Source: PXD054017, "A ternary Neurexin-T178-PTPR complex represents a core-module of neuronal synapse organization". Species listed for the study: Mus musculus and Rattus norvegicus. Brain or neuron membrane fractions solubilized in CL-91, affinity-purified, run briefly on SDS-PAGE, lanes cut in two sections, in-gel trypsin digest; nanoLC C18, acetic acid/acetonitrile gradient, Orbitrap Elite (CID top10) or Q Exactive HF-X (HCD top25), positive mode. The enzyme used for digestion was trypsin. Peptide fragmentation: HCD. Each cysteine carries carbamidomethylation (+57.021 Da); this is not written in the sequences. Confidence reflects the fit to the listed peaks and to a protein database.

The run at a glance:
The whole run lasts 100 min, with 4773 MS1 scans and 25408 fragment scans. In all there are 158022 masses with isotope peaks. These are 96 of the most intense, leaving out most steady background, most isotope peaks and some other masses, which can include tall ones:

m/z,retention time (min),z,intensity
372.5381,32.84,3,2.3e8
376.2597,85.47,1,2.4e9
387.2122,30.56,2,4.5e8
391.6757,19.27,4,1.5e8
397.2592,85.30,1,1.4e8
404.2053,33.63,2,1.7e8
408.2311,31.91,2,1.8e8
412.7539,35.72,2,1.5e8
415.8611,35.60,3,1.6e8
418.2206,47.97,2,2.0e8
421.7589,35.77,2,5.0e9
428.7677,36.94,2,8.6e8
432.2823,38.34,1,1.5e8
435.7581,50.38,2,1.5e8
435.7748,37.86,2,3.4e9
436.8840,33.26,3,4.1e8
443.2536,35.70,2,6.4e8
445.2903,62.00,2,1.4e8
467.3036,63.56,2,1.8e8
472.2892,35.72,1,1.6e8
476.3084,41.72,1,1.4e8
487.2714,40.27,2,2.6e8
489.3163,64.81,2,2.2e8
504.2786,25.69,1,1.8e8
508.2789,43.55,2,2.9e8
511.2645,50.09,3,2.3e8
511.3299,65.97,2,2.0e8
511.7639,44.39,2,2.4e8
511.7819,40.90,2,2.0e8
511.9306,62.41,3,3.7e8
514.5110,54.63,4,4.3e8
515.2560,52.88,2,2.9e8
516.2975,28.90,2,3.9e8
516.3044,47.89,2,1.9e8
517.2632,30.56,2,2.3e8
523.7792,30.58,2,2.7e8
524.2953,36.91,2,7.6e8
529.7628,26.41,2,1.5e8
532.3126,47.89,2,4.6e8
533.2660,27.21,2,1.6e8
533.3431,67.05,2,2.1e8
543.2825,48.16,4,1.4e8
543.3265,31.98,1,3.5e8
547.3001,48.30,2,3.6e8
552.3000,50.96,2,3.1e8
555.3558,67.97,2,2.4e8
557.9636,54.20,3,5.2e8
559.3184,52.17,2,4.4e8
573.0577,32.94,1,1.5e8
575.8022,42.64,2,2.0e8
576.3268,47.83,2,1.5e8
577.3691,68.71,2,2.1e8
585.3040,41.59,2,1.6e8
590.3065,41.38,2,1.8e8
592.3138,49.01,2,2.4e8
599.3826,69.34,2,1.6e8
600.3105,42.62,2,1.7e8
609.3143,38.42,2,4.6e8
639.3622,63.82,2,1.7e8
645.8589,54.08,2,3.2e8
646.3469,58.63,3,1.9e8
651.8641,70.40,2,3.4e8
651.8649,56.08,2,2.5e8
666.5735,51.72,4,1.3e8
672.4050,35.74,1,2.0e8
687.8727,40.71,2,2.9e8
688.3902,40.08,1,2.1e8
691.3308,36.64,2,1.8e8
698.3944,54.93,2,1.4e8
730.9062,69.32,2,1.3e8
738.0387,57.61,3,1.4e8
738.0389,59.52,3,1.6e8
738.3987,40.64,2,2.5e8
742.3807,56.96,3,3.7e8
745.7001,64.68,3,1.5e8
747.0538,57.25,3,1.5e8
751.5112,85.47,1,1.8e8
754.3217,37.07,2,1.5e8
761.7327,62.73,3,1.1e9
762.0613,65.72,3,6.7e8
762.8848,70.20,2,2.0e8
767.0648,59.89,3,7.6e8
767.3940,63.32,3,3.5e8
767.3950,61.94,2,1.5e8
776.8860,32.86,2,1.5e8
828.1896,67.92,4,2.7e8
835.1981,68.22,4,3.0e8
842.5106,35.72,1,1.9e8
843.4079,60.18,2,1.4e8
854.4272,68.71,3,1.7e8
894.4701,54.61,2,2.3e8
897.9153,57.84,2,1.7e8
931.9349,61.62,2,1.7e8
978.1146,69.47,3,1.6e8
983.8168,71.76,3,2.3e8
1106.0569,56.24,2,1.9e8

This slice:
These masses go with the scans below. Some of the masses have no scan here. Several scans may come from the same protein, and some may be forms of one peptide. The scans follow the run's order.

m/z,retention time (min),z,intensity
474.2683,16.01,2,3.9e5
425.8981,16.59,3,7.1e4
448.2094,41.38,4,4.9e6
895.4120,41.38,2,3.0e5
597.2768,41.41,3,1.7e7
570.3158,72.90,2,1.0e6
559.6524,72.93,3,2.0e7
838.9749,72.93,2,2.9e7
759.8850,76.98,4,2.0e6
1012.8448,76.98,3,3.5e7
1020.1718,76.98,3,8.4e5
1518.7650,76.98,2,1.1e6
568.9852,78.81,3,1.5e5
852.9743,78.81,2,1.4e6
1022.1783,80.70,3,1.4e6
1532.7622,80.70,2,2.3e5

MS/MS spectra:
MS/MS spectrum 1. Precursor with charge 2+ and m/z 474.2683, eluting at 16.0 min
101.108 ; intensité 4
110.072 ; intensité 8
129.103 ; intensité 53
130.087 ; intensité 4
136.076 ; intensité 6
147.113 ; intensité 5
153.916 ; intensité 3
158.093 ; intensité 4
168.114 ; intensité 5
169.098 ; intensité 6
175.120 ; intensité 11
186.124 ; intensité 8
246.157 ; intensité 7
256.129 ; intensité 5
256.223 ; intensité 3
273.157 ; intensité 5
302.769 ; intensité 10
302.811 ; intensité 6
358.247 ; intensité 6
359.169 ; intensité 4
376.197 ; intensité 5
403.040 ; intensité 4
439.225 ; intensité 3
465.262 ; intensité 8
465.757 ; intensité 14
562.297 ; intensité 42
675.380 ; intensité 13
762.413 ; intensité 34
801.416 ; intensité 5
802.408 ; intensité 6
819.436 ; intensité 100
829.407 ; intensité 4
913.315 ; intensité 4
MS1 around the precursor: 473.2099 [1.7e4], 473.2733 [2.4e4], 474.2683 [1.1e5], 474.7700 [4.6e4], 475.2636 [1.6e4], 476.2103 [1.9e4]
Annotated peaks: 175.120 = y1 +R | 376.197 = y3 +NS | 562.297 = y5 +SV | 675.380 = y6 +I | 762.413 = y7 +S | 819.436 = y8 +G | 186.124 = b2 +KG | 273.157 = b3 +S | 158.093 = y1-NH3 | 359.169 = y3-NH3 | 802.408 = y8-NH3 | 168.114 = b2-H2O | 169.098 = b2-NH3 | 256.129 = b3-NH3 | 101.108 = a1 | 465.262 = precursor-H2O(2+) | 465.757 = precursor-NH3(2+)
Possible sequences:
#1 KGSISVNSR [0.99]
Protein: Neurexin-2 (Nrxn2, Q63374, Rattus norvegicus)

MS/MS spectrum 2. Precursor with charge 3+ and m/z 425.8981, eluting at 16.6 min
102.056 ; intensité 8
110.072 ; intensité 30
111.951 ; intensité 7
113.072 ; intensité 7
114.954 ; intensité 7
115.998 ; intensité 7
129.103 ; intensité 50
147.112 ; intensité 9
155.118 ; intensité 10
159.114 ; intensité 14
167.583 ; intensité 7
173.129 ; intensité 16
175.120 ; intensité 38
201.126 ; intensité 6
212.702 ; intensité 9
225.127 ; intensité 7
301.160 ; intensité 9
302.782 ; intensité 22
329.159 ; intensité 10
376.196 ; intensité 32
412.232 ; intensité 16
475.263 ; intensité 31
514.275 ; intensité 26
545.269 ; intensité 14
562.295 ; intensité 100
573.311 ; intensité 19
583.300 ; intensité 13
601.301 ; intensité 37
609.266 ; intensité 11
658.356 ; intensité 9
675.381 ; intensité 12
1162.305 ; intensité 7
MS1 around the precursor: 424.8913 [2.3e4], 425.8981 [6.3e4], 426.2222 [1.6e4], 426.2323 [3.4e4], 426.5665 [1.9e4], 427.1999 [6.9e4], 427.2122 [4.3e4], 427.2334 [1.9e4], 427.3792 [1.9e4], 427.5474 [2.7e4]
Against scan 1, the neutral mass is about 328.15 Da heavier. Recurring here: that scan's y1, y3, y5 and y6. Shifted by that mass: scan 1's b2 to 514.275 (b5 here), b3 to 601.301 (b6 here).
Annotated peaks: 175.120 = y1 +R | 376.196 = y3 +NS | 475.263 = y4 +V | 562.295 = y5 +S | 675.381 = y6 +I | 329.159 = b3 +DGR | 514.275 = b5 +KG | 601.301 = b6 +S | 301.160 = b6(2+) | 545.269 = y5-NH3 | 658.356 = y6-NH3 | 583.300 = b6-H2O | 573.311 = a6 | 173.129 = int SI-CO | 201.126 = int SI
Possible sequences:
#1 DGRKGSISVNSR [0.99]
Protein: Neurexin-2 (Nrxn2, Q63374, Rattus norvegicus)

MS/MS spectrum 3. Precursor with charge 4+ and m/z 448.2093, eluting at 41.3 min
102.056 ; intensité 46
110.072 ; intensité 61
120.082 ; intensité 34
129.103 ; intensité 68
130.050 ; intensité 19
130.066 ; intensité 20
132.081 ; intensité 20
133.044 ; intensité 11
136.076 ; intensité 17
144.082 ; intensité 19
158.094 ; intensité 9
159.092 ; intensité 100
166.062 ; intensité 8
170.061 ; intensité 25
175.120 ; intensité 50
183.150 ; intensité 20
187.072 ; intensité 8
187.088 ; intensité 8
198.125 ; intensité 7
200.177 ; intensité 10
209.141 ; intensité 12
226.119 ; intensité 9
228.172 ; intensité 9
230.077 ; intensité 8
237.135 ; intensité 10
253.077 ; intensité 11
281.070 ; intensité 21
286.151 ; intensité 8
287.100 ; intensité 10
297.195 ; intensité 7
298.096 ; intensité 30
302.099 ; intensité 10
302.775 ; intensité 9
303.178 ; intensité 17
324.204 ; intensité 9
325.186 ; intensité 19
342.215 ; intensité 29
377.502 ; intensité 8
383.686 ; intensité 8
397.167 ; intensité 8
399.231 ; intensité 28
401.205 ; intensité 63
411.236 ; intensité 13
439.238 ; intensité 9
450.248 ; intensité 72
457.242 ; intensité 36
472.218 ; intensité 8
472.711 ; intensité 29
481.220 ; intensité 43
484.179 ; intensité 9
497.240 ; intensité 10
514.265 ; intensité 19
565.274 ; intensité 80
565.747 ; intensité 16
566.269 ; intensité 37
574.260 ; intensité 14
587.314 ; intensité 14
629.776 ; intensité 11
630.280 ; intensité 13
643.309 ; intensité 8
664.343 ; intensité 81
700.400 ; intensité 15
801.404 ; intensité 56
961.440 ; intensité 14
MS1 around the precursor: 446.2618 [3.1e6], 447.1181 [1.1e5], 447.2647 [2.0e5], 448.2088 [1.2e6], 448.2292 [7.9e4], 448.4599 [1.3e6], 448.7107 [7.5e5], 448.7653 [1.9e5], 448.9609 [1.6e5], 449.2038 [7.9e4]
Annotated peaks: 175.120 = y1 +R | 303.178 = y2 +Q | 450.248 = y3 +F | 565.274 = y4 +D | 664.343 = y5 +V | 801.404 = y6 +H | 401.205 = y6(2+) | 961.440 = y7 +C | 481.220 = y7(2+) | 574.260 = y8(2+) +W | 228.172 = b2 +KV | 342.215 = b3 +N | 457.242 = b4 +D | 514.265 = b5 +G | 643.309 = b6 +E | 158.094 = y1-NH3 | 286.151 = y2-NH3 | 472.218 = y7-H2O(2+) | 472.711 = y7-NH3(2+) | 565.747 = y8-NH3(2+) | 629.776 = y9-H2O(2+) | 324.204 = b3-H2O | 325.186 = b3-NH3 | 497.240 = b5-NH3 | 200.177 = a2 | 187.072 = int GE | 209.141 = int HV-CO | 230.077 = int ND | 237.135 = int HV | 287.100 = int NDG | 298.096 = int CH | 302.099 = int DGE | 397.167 = int CHV | 484.179 = int WCH | 102.056 = imm. E | 110.072 = imm. H | 120.082 = imm. F | 133.044 = imm. C(cam) | 159.092 = imm. W | 630.280 = y9-H2O(2+) 13C
Possible sequences:
#1 KVNDGEWCHVDFQR [0.99]
Protein: Neurexin-2 (Nrxn2, Q63374, Rattus norvegicus)

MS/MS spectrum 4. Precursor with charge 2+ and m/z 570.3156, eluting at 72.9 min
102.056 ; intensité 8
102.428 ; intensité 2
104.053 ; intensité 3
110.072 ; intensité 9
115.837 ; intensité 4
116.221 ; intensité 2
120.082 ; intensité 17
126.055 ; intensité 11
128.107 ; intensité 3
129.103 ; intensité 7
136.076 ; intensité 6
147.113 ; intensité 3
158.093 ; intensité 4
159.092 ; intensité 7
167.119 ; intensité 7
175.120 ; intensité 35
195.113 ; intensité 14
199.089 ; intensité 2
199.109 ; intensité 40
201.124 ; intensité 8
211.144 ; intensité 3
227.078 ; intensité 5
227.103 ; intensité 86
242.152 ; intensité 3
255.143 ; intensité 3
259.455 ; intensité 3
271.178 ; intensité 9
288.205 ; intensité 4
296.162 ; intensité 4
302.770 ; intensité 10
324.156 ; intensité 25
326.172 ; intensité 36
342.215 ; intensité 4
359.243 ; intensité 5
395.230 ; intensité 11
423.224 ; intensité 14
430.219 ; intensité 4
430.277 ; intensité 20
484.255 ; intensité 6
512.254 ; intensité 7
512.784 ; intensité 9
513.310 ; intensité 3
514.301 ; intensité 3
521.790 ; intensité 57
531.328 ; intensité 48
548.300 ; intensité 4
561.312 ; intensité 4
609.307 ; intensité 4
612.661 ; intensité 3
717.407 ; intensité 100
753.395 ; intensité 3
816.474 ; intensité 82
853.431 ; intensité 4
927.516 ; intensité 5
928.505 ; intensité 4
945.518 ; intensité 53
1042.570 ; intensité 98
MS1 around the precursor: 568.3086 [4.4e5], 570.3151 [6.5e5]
Annotated peaks: 175.120 = y1 +R | 288.205 = y2 +L | 359.243 = y3 +A | 430.277 = y4 +A | 531.328 = y5 +T | 717.407 = y6 +W | 816.474 = y7 +V | 945.518 = y8 +E | 1042.570 = y9 +P | 521.790 = y9(2+) | 195.113 = b2 +PP | 324.156 = b3 +E | 423.224 = b4 +V | 609.307 = b5 +W | 158.093 = y1-NH3 | 271.178 = y2-NH3 | 342.215 = y3-NH3 | 514.301 = y5-NH3 | 927.516 = y8-H2O | 512.784 = y9-H2O(2+) | 167.119 = a2 | 296.162 = a3 | 395.230 = a4 | 561.312 = precursor-H2O(2+) | 199.109 = int PE-CO | 227.103 = int PE | 326.172 = int PEV | 512.254 = int PEVW | 102.056 = imm. E | 159.092 = imm. W
Possible sequences:
#1 PPEVWTAALR [0.99]
Protein: Neurexin-2 (Nrxn2, Q63374, Rattus norvegicus)

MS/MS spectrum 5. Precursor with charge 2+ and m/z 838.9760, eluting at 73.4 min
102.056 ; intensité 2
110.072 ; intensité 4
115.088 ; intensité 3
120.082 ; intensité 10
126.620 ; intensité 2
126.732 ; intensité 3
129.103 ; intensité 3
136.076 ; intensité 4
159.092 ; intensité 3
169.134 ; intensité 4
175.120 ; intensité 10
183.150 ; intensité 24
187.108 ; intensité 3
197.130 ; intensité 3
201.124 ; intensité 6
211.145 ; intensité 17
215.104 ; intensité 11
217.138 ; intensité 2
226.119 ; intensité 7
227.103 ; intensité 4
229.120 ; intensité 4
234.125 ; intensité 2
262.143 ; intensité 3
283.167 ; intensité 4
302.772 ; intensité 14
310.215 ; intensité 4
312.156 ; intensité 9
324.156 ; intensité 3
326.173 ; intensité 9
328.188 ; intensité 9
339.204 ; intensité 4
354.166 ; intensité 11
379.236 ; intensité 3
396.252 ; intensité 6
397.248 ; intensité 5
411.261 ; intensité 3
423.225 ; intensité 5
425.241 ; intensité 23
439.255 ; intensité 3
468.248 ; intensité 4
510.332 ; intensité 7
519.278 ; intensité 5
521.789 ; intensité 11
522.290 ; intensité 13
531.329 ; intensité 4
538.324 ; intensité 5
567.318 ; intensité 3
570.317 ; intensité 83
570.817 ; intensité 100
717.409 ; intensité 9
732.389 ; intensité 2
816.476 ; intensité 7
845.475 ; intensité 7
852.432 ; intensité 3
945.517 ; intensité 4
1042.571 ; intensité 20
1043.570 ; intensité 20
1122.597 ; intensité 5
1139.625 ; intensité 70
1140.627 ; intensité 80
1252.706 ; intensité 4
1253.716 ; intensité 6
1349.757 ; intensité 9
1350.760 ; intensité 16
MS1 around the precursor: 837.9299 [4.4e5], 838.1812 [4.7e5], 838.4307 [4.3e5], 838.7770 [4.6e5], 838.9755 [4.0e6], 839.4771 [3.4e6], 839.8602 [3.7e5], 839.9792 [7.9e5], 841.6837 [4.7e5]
Against scan 4, this peptide measures about 537.32 Da heavier. The two peak together, so the shorter may have broken off the longer in the ion source. The peaks in common include scan 4's y1, y5, y6, y7, y8, y9 and y9(2+).
Annotated peaks: 175.120 = y1 +R | 531.329 = y5 | 717.409 = y6 +W | 816.476 = y7 +V | 945.517 = y8 +E | 1042.571 = y9 +P | 521.789 = y9(2+) | 1139.625 = y10 +P | 570.317 = y10(2+) | 1252.706 = y11 +L | 1349.757 = y12 +P | 215.104 = b2 +VD | 328.188 = b3 +L | 425.241 = b4 +P | 538.324 = b5 +L | 1122.597 = y10-NH3 | 187.108 = a2 | 397.248 = a4 | 510.332 = a5 | 324.156 = int PPE | 326.173 = int DLP | 423.225 = int PPEV | 439.255 = int DLPL | 102.056 = imm. E | 159.092 = imm. W | 522.290 = y9(2+) 13C | 570.817 = y10(2+) 13C | 1043.570 = y9 13C | 1140.627 = y10 13C
Possible sequences:
#1 VDLPLPPEVWTAALR [0.99]
Protein: Neurexin-2 (Nrxn2, Q63374, Rattus norvegicus)

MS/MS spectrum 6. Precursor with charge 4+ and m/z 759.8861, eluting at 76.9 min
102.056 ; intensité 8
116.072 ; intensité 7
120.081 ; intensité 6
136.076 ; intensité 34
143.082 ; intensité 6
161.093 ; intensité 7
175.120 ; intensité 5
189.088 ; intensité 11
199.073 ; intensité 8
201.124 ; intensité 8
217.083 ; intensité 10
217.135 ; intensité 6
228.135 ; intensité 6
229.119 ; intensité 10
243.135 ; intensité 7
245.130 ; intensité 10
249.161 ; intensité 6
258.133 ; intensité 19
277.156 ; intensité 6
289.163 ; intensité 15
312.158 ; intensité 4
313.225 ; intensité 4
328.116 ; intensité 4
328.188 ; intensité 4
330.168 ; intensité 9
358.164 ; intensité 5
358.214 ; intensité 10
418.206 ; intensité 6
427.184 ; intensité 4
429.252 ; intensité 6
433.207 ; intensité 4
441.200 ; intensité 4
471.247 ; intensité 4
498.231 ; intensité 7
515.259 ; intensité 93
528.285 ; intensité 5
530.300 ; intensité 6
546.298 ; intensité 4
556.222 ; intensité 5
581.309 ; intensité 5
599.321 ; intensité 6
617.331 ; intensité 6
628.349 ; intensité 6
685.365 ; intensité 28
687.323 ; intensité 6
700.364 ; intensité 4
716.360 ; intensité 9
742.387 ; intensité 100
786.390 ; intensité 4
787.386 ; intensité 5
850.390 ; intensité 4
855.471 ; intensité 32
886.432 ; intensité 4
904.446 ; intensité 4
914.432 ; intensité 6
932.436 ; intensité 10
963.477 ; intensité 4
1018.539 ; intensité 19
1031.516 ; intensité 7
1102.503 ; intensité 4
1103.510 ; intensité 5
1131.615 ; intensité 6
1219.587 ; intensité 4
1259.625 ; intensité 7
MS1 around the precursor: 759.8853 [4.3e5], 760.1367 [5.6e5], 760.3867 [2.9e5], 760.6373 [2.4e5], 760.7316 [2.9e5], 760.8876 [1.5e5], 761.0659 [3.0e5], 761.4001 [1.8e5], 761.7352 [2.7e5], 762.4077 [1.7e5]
Annotated peaks: 175.120 = y1 +R | 289.163 = y3 +GG | 418.206 = y4 +E | 515.259 = y5 +P | 258.133 = y5(2+) | 628.349 = y6 +L | 685.365 = y7 +G | 742.387 = y8 +G | 855.471 = y9 +L | 1018.539 = y10 +Y | 1131.615 = y11 +L | 189.088 = b2 +ST | 433.207 = b4 +PF | 546.298 = b5 +L | 617.331 = b6 +A | 904.446 = b9 +TGE | 1219.587 = b12 +SEV | 498.231 = y5-NH3 | 528.285 = b5-H2O | 599.321 = b6-H2O | 700.364 = b7-H2O | 886.432 = b9-H2O | 1102.503 = b11-H2O | 161.093 = a2 | 199.073 = int ES-H2O | 201.124 = int EV-CO | 217.083 = int ES | 217.135 = int PF-CO | 228.135 = int LGG | 229.119 = int EV | 243.135 = int LE | 245.130 = int PF | 249.161 = int LY-CO | 277.156 = int LY | 312.158 = int LES-H2O | 328.188 = int VLD | 330.168 = int LES | 358.164 = int DLE | 358.214 = int PFL | 429.252 = int PFLA | 471.247 = int LDLE | 530.300 = int PFLAT | 102.056 = imm. E | 120.081 = imm. F | 136.076 = imm. Y | 1103.510 = b11-H2O 13C
Possible sequences:
#1 STPFLATGESEVLDLESELYLGGLPEGGR [0.99]
Protein: Neurexin-2 (Nrxn2, Q63374, Rattus norvegicus)

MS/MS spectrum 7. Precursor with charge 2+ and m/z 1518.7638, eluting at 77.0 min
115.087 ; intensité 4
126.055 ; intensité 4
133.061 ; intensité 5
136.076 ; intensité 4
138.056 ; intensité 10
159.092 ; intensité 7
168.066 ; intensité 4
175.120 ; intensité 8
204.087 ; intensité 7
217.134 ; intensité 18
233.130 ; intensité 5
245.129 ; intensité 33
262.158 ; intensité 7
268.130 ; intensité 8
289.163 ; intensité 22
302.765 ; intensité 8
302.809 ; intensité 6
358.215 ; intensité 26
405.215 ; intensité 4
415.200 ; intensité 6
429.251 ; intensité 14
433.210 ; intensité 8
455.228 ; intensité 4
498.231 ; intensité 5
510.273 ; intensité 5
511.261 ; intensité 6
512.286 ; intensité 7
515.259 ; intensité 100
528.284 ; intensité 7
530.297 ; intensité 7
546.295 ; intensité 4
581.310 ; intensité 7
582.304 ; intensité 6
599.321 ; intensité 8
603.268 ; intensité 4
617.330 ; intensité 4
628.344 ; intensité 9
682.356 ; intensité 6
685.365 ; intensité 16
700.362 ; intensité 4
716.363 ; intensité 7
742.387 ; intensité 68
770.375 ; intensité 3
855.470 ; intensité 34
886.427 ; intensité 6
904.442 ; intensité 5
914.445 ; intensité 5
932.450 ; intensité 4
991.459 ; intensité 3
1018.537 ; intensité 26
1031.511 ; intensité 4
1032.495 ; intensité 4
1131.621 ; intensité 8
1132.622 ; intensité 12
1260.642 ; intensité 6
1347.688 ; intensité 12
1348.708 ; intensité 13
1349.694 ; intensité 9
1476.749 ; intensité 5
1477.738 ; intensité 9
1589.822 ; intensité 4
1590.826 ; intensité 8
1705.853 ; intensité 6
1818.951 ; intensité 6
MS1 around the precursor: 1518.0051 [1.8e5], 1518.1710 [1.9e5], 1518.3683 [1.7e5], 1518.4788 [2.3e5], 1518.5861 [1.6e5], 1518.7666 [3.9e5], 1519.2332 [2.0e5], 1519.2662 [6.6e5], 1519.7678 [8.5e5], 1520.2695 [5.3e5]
Same neutral mass as scan 6, at another charge and at about the same time. Recurring here: scan 6's y3, y5, y6, y7, y8, y9, y10 and y11.
Annotated peaks: 175.120 = y1 +R | 289.163 = y3 +GG | 515.259 = y5 +PE | 628.344 = y6 +L | 685.365 = y7 +G | 742.387 = y8 +G | 855.470 = y9 +L | 1018.537 = y10 +Y | 1131.621 = y11 +L | 1347.688 = y13 +SE | 1476.749 = y14 +E | 1589.822 = y15 +L | 433.210 = b4 | 546.295 = b5 +L | 617.330 = b6 +A | 904.442 = b9 +TGE | 498.231 = y5-NH3 | 268.130 = b3-H2O | 415.200 = b4-H2O | 528.284 = b5-H2O | 599.321 = b6-H2O | 700.362 = b7-H2O | 886.427 = b9-H2O | 405.215 = a4 | 217.134 = int PF-CO | 245.129 = int PF | 358.215 = int PFL | 429.251 = int PFLA | 530.297 = int PFLAT | 136.076 = imm. Y
Possible sequences:
#1 STPFLATGESEVLDLESELYLGGLPEGGR [0.99]
Protein: Neurexin-2 (Nrxn2, Q63374, Rattus norvegicus)

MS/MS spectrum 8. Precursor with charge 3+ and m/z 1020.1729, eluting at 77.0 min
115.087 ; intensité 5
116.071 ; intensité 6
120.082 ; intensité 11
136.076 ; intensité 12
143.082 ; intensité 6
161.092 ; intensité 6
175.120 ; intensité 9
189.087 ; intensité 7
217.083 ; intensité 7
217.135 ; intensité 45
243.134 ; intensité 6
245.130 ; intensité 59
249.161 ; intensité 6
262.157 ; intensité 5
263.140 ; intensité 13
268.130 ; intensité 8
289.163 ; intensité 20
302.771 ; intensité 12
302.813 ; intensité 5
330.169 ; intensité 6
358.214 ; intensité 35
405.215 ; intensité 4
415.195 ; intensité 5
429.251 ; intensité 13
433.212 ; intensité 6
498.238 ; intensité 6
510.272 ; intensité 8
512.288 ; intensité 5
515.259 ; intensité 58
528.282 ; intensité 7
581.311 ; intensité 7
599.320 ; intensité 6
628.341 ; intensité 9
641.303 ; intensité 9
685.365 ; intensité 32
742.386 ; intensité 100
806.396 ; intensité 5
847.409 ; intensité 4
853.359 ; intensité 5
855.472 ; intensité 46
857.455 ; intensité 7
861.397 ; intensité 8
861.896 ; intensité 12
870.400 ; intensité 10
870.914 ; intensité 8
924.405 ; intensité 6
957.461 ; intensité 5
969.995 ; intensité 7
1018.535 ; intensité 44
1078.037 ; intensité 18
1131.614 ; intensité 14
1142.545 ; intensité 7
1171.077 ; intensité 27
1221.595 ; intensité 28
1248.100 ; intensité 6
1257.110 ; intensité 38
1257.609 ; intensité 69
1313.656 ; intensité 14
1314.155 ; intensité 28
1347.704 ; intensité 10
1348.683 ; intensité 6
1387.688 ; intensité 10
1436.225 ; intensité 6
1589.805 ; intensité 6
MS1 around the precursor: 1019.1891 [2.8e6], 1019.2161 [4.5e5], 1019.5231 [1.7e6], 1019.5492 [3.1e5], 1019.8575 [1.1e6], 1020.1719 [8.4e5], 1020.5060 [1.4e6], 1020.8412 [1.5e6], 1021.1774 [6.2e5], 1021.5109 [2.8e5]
Compared with scan 6, the neutral mass is about 21.98 Da heavier. Shared peaks include scan 6's y3, y5, y6, y7, y8, y9, y10 and y11.
Annotated peaks: 175.120 = y1 +R | 289.163 = y3 +GG | 515.259 = y5 +PE | 628.341 = y6 +L | 685.365 = y7 +G | 742.386 = y8 +G | 855.472 = y9 +L | 1018.535 = y10 +Y | 1131.614 = y11 +L | 1347.704 = y13 +SE | 1589.805 = y15 +LE | 969.995 = y18(2+) +VLD(na) | 1078.037 = y20(2+) +SE | 1142.545 = y21(2+) +E | 1171.077 = y22(2+) +G | 1221.595 = y23(2+) +T | 1257.110 = y24(2+) +A | 1313.656 = y25(2+) +L | 189.087 = b2 +ST | 433.212 = b4 +PF | 498.238 = y5-NH3 | 1248.100 = y24-H2O(2+) | 268.130 = b3-H2O | 415.195 = b4-H2O | 528.282 = b5-H2O | 599.320 = b6-H2O | 161.092 = a2 | 405.215 = a4 | 217.083 = int ES | 217.135 = int PF-CO | 243.134 = int LE | 245.130 = int PF | 330.169 = int LES | 358.214 = int PFL | 429.251 = int PFLA | 120.082 = imm. F | 136.076 = imm. Y | 1257.609 = y24(2+) 13C | 1314.155 = y25(2+) 13C
Possible sequences:
#1 STPFLATGESEVLDLESELYLGGLPEGGR, carrying a sodium ion in place of a proton (+21.982 Da) at an undetermined site [0.90]
Protein: Neurexin-2 (Nrxn2, Q63374, Rattus norvegicus)

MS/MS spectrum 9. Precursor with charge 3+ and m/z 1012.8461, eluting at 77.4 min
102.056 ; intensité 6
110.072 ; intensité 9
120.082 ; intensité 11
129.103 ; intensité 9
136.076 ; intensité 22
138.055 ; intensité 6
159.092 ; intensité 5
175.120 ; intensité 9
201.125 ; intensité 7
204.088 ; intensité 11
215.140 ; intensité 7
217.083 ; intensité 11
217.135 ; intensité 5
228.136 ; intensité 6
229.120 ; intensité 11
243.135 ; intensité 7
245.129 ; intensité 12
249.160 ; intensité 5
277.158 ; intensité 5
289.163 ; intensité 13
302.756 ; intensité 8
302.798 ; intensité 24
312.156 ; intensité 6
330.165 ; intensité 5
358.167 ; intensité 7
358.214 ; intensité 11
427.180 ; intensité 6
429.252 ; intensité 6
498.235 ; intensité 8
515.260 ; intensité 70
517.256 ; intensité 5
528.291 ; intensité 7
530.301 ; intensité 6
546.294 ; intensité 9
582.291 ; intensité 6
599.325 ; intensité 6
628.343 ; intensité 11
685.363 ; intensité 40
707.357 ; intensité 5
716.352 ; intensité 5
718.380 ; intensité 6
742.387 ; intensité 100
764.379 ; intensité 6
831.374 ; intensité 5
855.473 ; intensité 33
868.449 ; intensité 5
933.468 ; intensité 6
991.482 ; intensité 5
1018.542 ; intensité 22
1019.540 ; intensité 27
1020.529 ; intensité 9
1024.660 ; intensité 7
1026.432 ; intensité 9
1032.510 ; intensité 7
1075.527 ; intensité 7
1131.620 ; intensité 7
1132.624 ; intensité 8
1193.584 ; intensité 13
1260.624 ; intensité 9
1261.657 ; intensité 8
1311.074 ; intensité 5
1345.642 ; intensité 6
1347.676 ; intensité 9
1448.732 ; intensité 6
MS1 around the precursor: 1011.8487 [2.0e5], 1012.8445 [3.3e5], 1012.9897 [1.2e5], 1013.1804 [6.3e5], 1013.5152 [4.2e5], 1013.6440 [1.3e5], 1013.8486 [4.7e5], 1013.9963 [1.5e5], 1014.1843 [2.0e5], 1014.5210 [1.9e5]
Same neutral mass as scan 6, at another charge and at about the same time. Shared peaks include that scan's y3, y5, y6, y7, y8, y9, y10 and y11.
Annotated peaks: 175.120 = y1 +R | 289.163 = y3 +GG | 515.260 = y5 +PE | 628.343 = y6 +L | 685.363 = y7 +G | 742.387 = y8 +G | 855.473 = y9 +L | 1018.542 = y10 +Y | 1131.620 = y11 +L | 546.294 = b5 | 718.380 = b7 +AT | 991.482 = b10 +GES | 498.235 = y5-NH3 | 599.325 = b6-H2O | 201.125 = int EV-CO | 215.140 = int LE-CO | 217.083 = int ES | 217.135 = int PF-CO | 228.136 = int LGG | 229.120 = int EV | 243.135 = int LE | 245.129 = int PF | 249.160 = int LY-CO | 277.158 = int LY | 312.156 = int LES-H2O | 330.165 = int LES | 358.214 = int PFL | 429.252 = int PFLA | 530.301 = int PFLAT | 102.056 = imm. E | 120.082 = imm. F | 136.076 = imm. Y | 1019.540 = y10 13C | 1132.624 = y11 13C
Possible sequences:
#1 STPFLATGESEVLDLESELYLGGLPEGGR [0.90]
Protein: Neurexin-2 (Nrxn2, Q63374, Rattus norvegicus)

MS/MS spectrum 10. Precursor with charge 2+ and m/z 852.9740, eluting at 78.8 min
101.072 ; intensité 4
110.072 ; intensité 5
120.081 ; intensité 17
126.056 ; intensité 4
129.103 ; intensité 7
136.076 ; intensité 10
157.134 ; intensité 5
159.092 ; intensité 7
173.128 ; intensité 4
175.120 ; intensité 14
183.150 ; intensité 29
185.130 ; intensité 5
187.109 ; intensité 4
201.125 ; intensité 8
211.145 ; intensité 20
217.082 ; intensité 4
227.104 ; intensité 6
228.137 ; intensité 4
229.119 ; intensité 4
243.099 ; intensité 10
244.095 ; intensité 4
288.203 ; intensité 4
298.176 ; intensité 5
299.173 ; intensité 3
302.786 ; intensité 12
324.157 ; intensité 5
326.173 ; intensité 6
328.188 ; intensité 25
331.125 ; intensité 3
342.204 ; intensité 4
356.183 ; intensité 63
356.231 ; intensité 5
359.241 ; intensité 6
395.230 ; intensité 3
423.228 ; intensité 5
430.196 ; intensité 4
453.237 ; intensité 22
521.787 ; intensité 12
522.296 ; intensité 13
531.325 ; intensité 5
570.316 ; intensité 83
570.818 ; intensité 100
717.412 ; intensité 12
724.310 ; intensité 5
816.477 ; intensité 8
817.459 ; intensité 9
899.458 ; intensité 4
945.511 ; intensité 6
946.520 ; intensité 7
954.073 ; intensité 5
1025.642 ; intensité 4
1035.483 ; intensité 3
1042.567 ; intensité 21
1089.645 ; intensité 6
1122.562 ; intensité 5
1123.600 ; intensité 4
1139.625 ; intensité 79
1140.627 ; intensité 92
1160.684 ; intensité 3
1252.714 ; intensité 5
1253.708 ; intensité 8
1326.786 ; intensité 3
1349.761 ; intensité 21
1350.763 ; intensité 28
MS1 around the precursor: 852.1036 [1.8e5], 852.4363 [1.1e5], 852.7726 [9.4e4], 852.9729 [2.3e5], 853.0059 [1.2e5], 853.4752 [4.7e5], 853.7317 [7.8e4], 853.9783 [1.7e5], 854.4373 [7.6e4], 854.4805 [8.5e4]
Against scan 5, this peptide measures about 28.00 Da heavier. Shared peaks include that scan's y7, y8, y9, y9(2+), y10, y10(2+), y11 and y12. Moved by the same mass: that scan's b2 to 243.099, b3 to 356.183, b4 to 453.237.
Annotated peaks: 175.120 = y1 +R | 288.203 = y2 +L | 359.241 = y3 +A | 531.325 = y5 +TA | 717.412 = y6 +W | 816.477 = y7 +V | 945.511 = y8 +E | 1042.567 = y9 +P | 521.787 = y9(2+) | 1139.625 = y10 +P | 570.316 = y10(2+) | 1252.714 = y11 +L | 1349.761 = y12 +P | 243.099 = b2 +(fo)-VD | 356.183 = b3 +L | 453.237 = b4 +P | 328.188 = a3 | 157.134 = int AL-CO | 183.150 = int LP-CO | 185.130 = int AL | 201.125 = int DL-CO | 211.145 = int LP | 227.104 = int PE | 229.119 = int DL | 324.157 = int PPE | 326.173 = int DLP | 423.228 = int PPEV | 159.092 = imm. W | 570.818 = y10(2+) 13C | 946.520 = y8 13C | 1140.627 = y10 13C | 1350.763 = y12 13C
Possible sequences:
#1 (fo)-VDLPLPPEVWTAALR [0.90]
Protein: Neurexin-2 (Nrxn2, Q63374, Rattus norvegicus)

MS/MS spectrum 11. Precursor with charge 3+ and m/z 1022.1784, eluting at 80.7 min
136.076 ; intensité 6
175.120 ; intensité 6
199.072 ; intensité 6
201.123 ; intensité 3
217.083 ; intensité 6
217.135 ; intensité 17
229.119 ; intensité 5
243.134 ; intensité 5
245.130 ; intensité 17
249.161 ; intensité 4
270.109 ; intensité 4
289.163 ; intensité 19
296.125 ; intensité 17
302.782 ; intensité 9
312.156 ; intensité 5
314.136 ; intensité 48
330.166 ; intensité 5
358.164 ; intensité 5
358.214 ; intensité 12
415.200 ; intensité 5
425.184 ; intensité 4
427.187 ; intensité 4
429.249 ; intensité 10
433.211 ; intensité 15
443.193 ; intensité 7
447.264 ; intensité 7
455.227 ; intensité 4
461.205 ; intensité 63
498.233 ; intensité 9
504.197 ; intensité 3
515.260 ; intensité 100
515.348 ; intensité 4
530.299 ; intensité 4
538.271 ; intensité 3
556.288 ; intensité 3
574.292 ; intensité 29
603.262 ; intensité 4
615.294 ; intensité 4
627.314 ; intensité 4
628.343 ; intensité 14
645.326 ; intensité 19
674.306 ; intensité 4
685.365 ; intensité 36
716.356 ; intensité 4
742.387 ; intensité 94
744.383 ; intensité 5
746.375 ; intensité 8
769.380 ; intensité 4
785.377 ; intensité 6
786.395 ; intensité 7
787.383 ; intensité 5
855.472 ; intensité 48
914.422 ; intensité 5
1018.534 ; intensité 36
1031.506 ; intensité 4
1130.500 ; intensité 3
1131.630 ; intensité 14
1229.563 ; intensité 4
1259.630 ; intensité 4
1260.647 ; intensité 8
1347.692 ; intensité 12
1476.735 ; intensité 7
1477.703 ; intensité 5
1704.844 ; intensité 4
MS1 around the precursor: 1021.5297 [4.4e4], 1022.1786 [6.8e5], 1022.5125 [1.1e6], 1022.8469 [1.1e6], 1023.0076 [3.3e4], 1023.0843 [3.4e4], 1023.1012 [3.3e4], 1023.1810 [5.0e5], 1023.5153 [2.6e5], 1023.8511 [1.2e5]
Compared with scan 9, the neutral mass is about 28.00 Da heavier. The peaks in common include that scan's y3, y5, y6, y7, y8, y9, y10 and y11. Shifted by that mass: scan 9's b5 to 574.292, b7 to 746.375.
Annotated peaks: 175.120 = y1 +R | 289.163 = y3 +GG | 515.260 = y5 +PE | 628.343 = y6 +L | 685.365 = y7 +G | 742.387 = y8 +G | 855.472 = y9 +L | 1018.534 = y10 +Y | 1131.630 = y11 +L | 1347.692 = y13 +SE | 1476.735 = y14 +E | 1704.844 = y16 +DL | 217.083 = b2 +(fo)-ST | 314.136 = b3 +P | 461.205 = b4 +F | 574.292 = b5 +L | 645.326 = b6 +A | 746.375 = b7 +T | 498.233 = y5-NH3 | 199.072 = b2-H2O | 296.125 = b3-H2O | 443.193 = b4-H2O | 627.314 = b6-H2O | 914.422 = b9-H2O | 1130.500 = b11-H2O | 1229.563 = b12-H2O | 433.211 = a4 | 201.123 = int EV-CO | 217.135 = int PF-CO | 229.119 = int EV | 243.134 = int LE | 245.130 = int PF | 312.156 = int LES-H2O | 330.166 = int LES | 358.164 = int DLE | 358.214 = int PFL | 429.249 = int PFLA | 447.264 = int LYLG | 530.299 = int PFLAT | 136.076 = imm. Y
Possible sequences:
#1 (fo)-STPFLATGESEVLDLESELYLGGLPEGGR [0.90]
Protein: Neurexin-2 (Nrxn2, Q63374, Rattus norvegicus)

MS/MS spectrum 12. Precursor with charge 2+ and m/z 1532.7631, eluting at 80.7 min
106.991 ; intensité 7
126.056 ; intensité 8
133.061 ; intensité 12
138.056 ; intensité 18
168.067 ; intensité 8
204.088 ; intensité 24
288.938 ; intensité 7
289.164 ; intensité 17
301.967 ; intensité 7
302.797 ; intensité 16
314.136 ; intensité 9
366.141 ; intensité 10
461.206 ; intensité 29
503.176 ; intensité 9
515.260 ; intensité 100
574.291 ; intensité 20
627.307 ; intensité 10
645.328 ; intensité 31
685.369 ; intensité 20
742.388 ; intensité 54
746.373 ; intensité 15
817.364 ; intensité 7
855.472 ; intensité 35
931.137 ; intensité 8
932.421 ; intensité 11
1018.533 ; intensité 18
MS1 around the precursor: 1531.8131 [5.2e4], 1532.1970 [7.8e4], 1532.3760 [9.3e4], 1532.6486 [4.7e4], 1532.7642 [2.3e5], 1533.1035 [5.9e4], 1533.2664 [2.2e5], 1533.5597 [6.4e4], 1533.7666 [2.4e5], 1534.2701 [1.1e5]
Annotated peaks: 289.164 = y3 +GGR | 515.260 = y5 +PE | 685.369 = y7 +GL | 742.388 = y8 +G | 855.472 = y9 +L | 1018.533 = y10 +Y | 314.136 = b3 +(fo)-STP | 461.206 = b4 +F | 574.291 = b5 +L | 645.328 = b6 +A | 746.373 = b7 +T
Possible sequences:
#1 (fo)-STPFLATGESEVLDLESELYLGGLPEGGR [0.40]
Protein: Neurexin-2 (Nrxn2, Q63374, Rattus norvegicus), if the peptide is right

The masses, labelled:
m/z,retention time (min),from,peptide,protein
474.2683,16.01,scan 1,KGSISVNSR,Nrxn2
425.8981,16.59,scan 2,DGRKGSISVNSR,Nrxn2
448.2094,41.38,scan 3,KVNDGEWCHVDFQR,Nrxn2
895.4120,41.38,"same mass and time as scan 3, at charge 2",KVNDGEWCHVDFQR,Nrxn2
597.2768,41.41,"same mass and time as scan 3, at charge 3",KVNDGEWCHVDFQR,Nrxn2
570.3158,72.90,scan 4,PPEVWTAALR,Nrxn2
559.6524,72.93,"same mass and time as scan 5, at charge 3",VDLPLPPEVWTAALR,Nrxn2
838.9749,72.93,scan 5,VDLPLPPEVWTAALR,Nrxn2
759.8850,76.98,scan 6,STPFLATGESEVLDLESELYLGGLPEGGR,Nrxn2
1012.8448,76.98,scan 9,STPFLATGESEVLDLESELYLGGLPEGGR,Nrxn2
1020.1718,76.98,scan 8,STPFLATGESEVLDLESELYLGGLPEGGR with a sodium ion in place of a proton (+21.982 Da) (unlocalised),Nrxn2
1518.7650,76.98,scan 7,STPFLATGESEVLDLESELYLGGLPEGGR,Nrxn2
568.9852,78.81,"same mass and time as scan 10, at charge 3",(fo)-VDLPLPPEVWTAALR,Nrxn2
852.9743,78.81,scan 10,(fo)-VDLPLPPEVWTAALR,Nrxn2
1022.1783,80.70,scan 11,(fo)-STPFLATGESEVLDLESELYLGGLPEGGR,Nrxn2
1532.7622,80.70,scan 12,(fo)-STPFLATGESEVLDLESELYLGGLPEGGR (only a guess),"Nrxn2, if the peptide is right"

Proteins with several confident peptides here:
- Scans 1, 2, 3, 4, 5, 6, 7, 8, 9, 10 and 11: 6 peptides of Neurexin-2 (Nrxn2, Q63374, Rattus norvegicus). These scans cover residues 582-651 of its 1715 residues. Scan 12 may belong here too.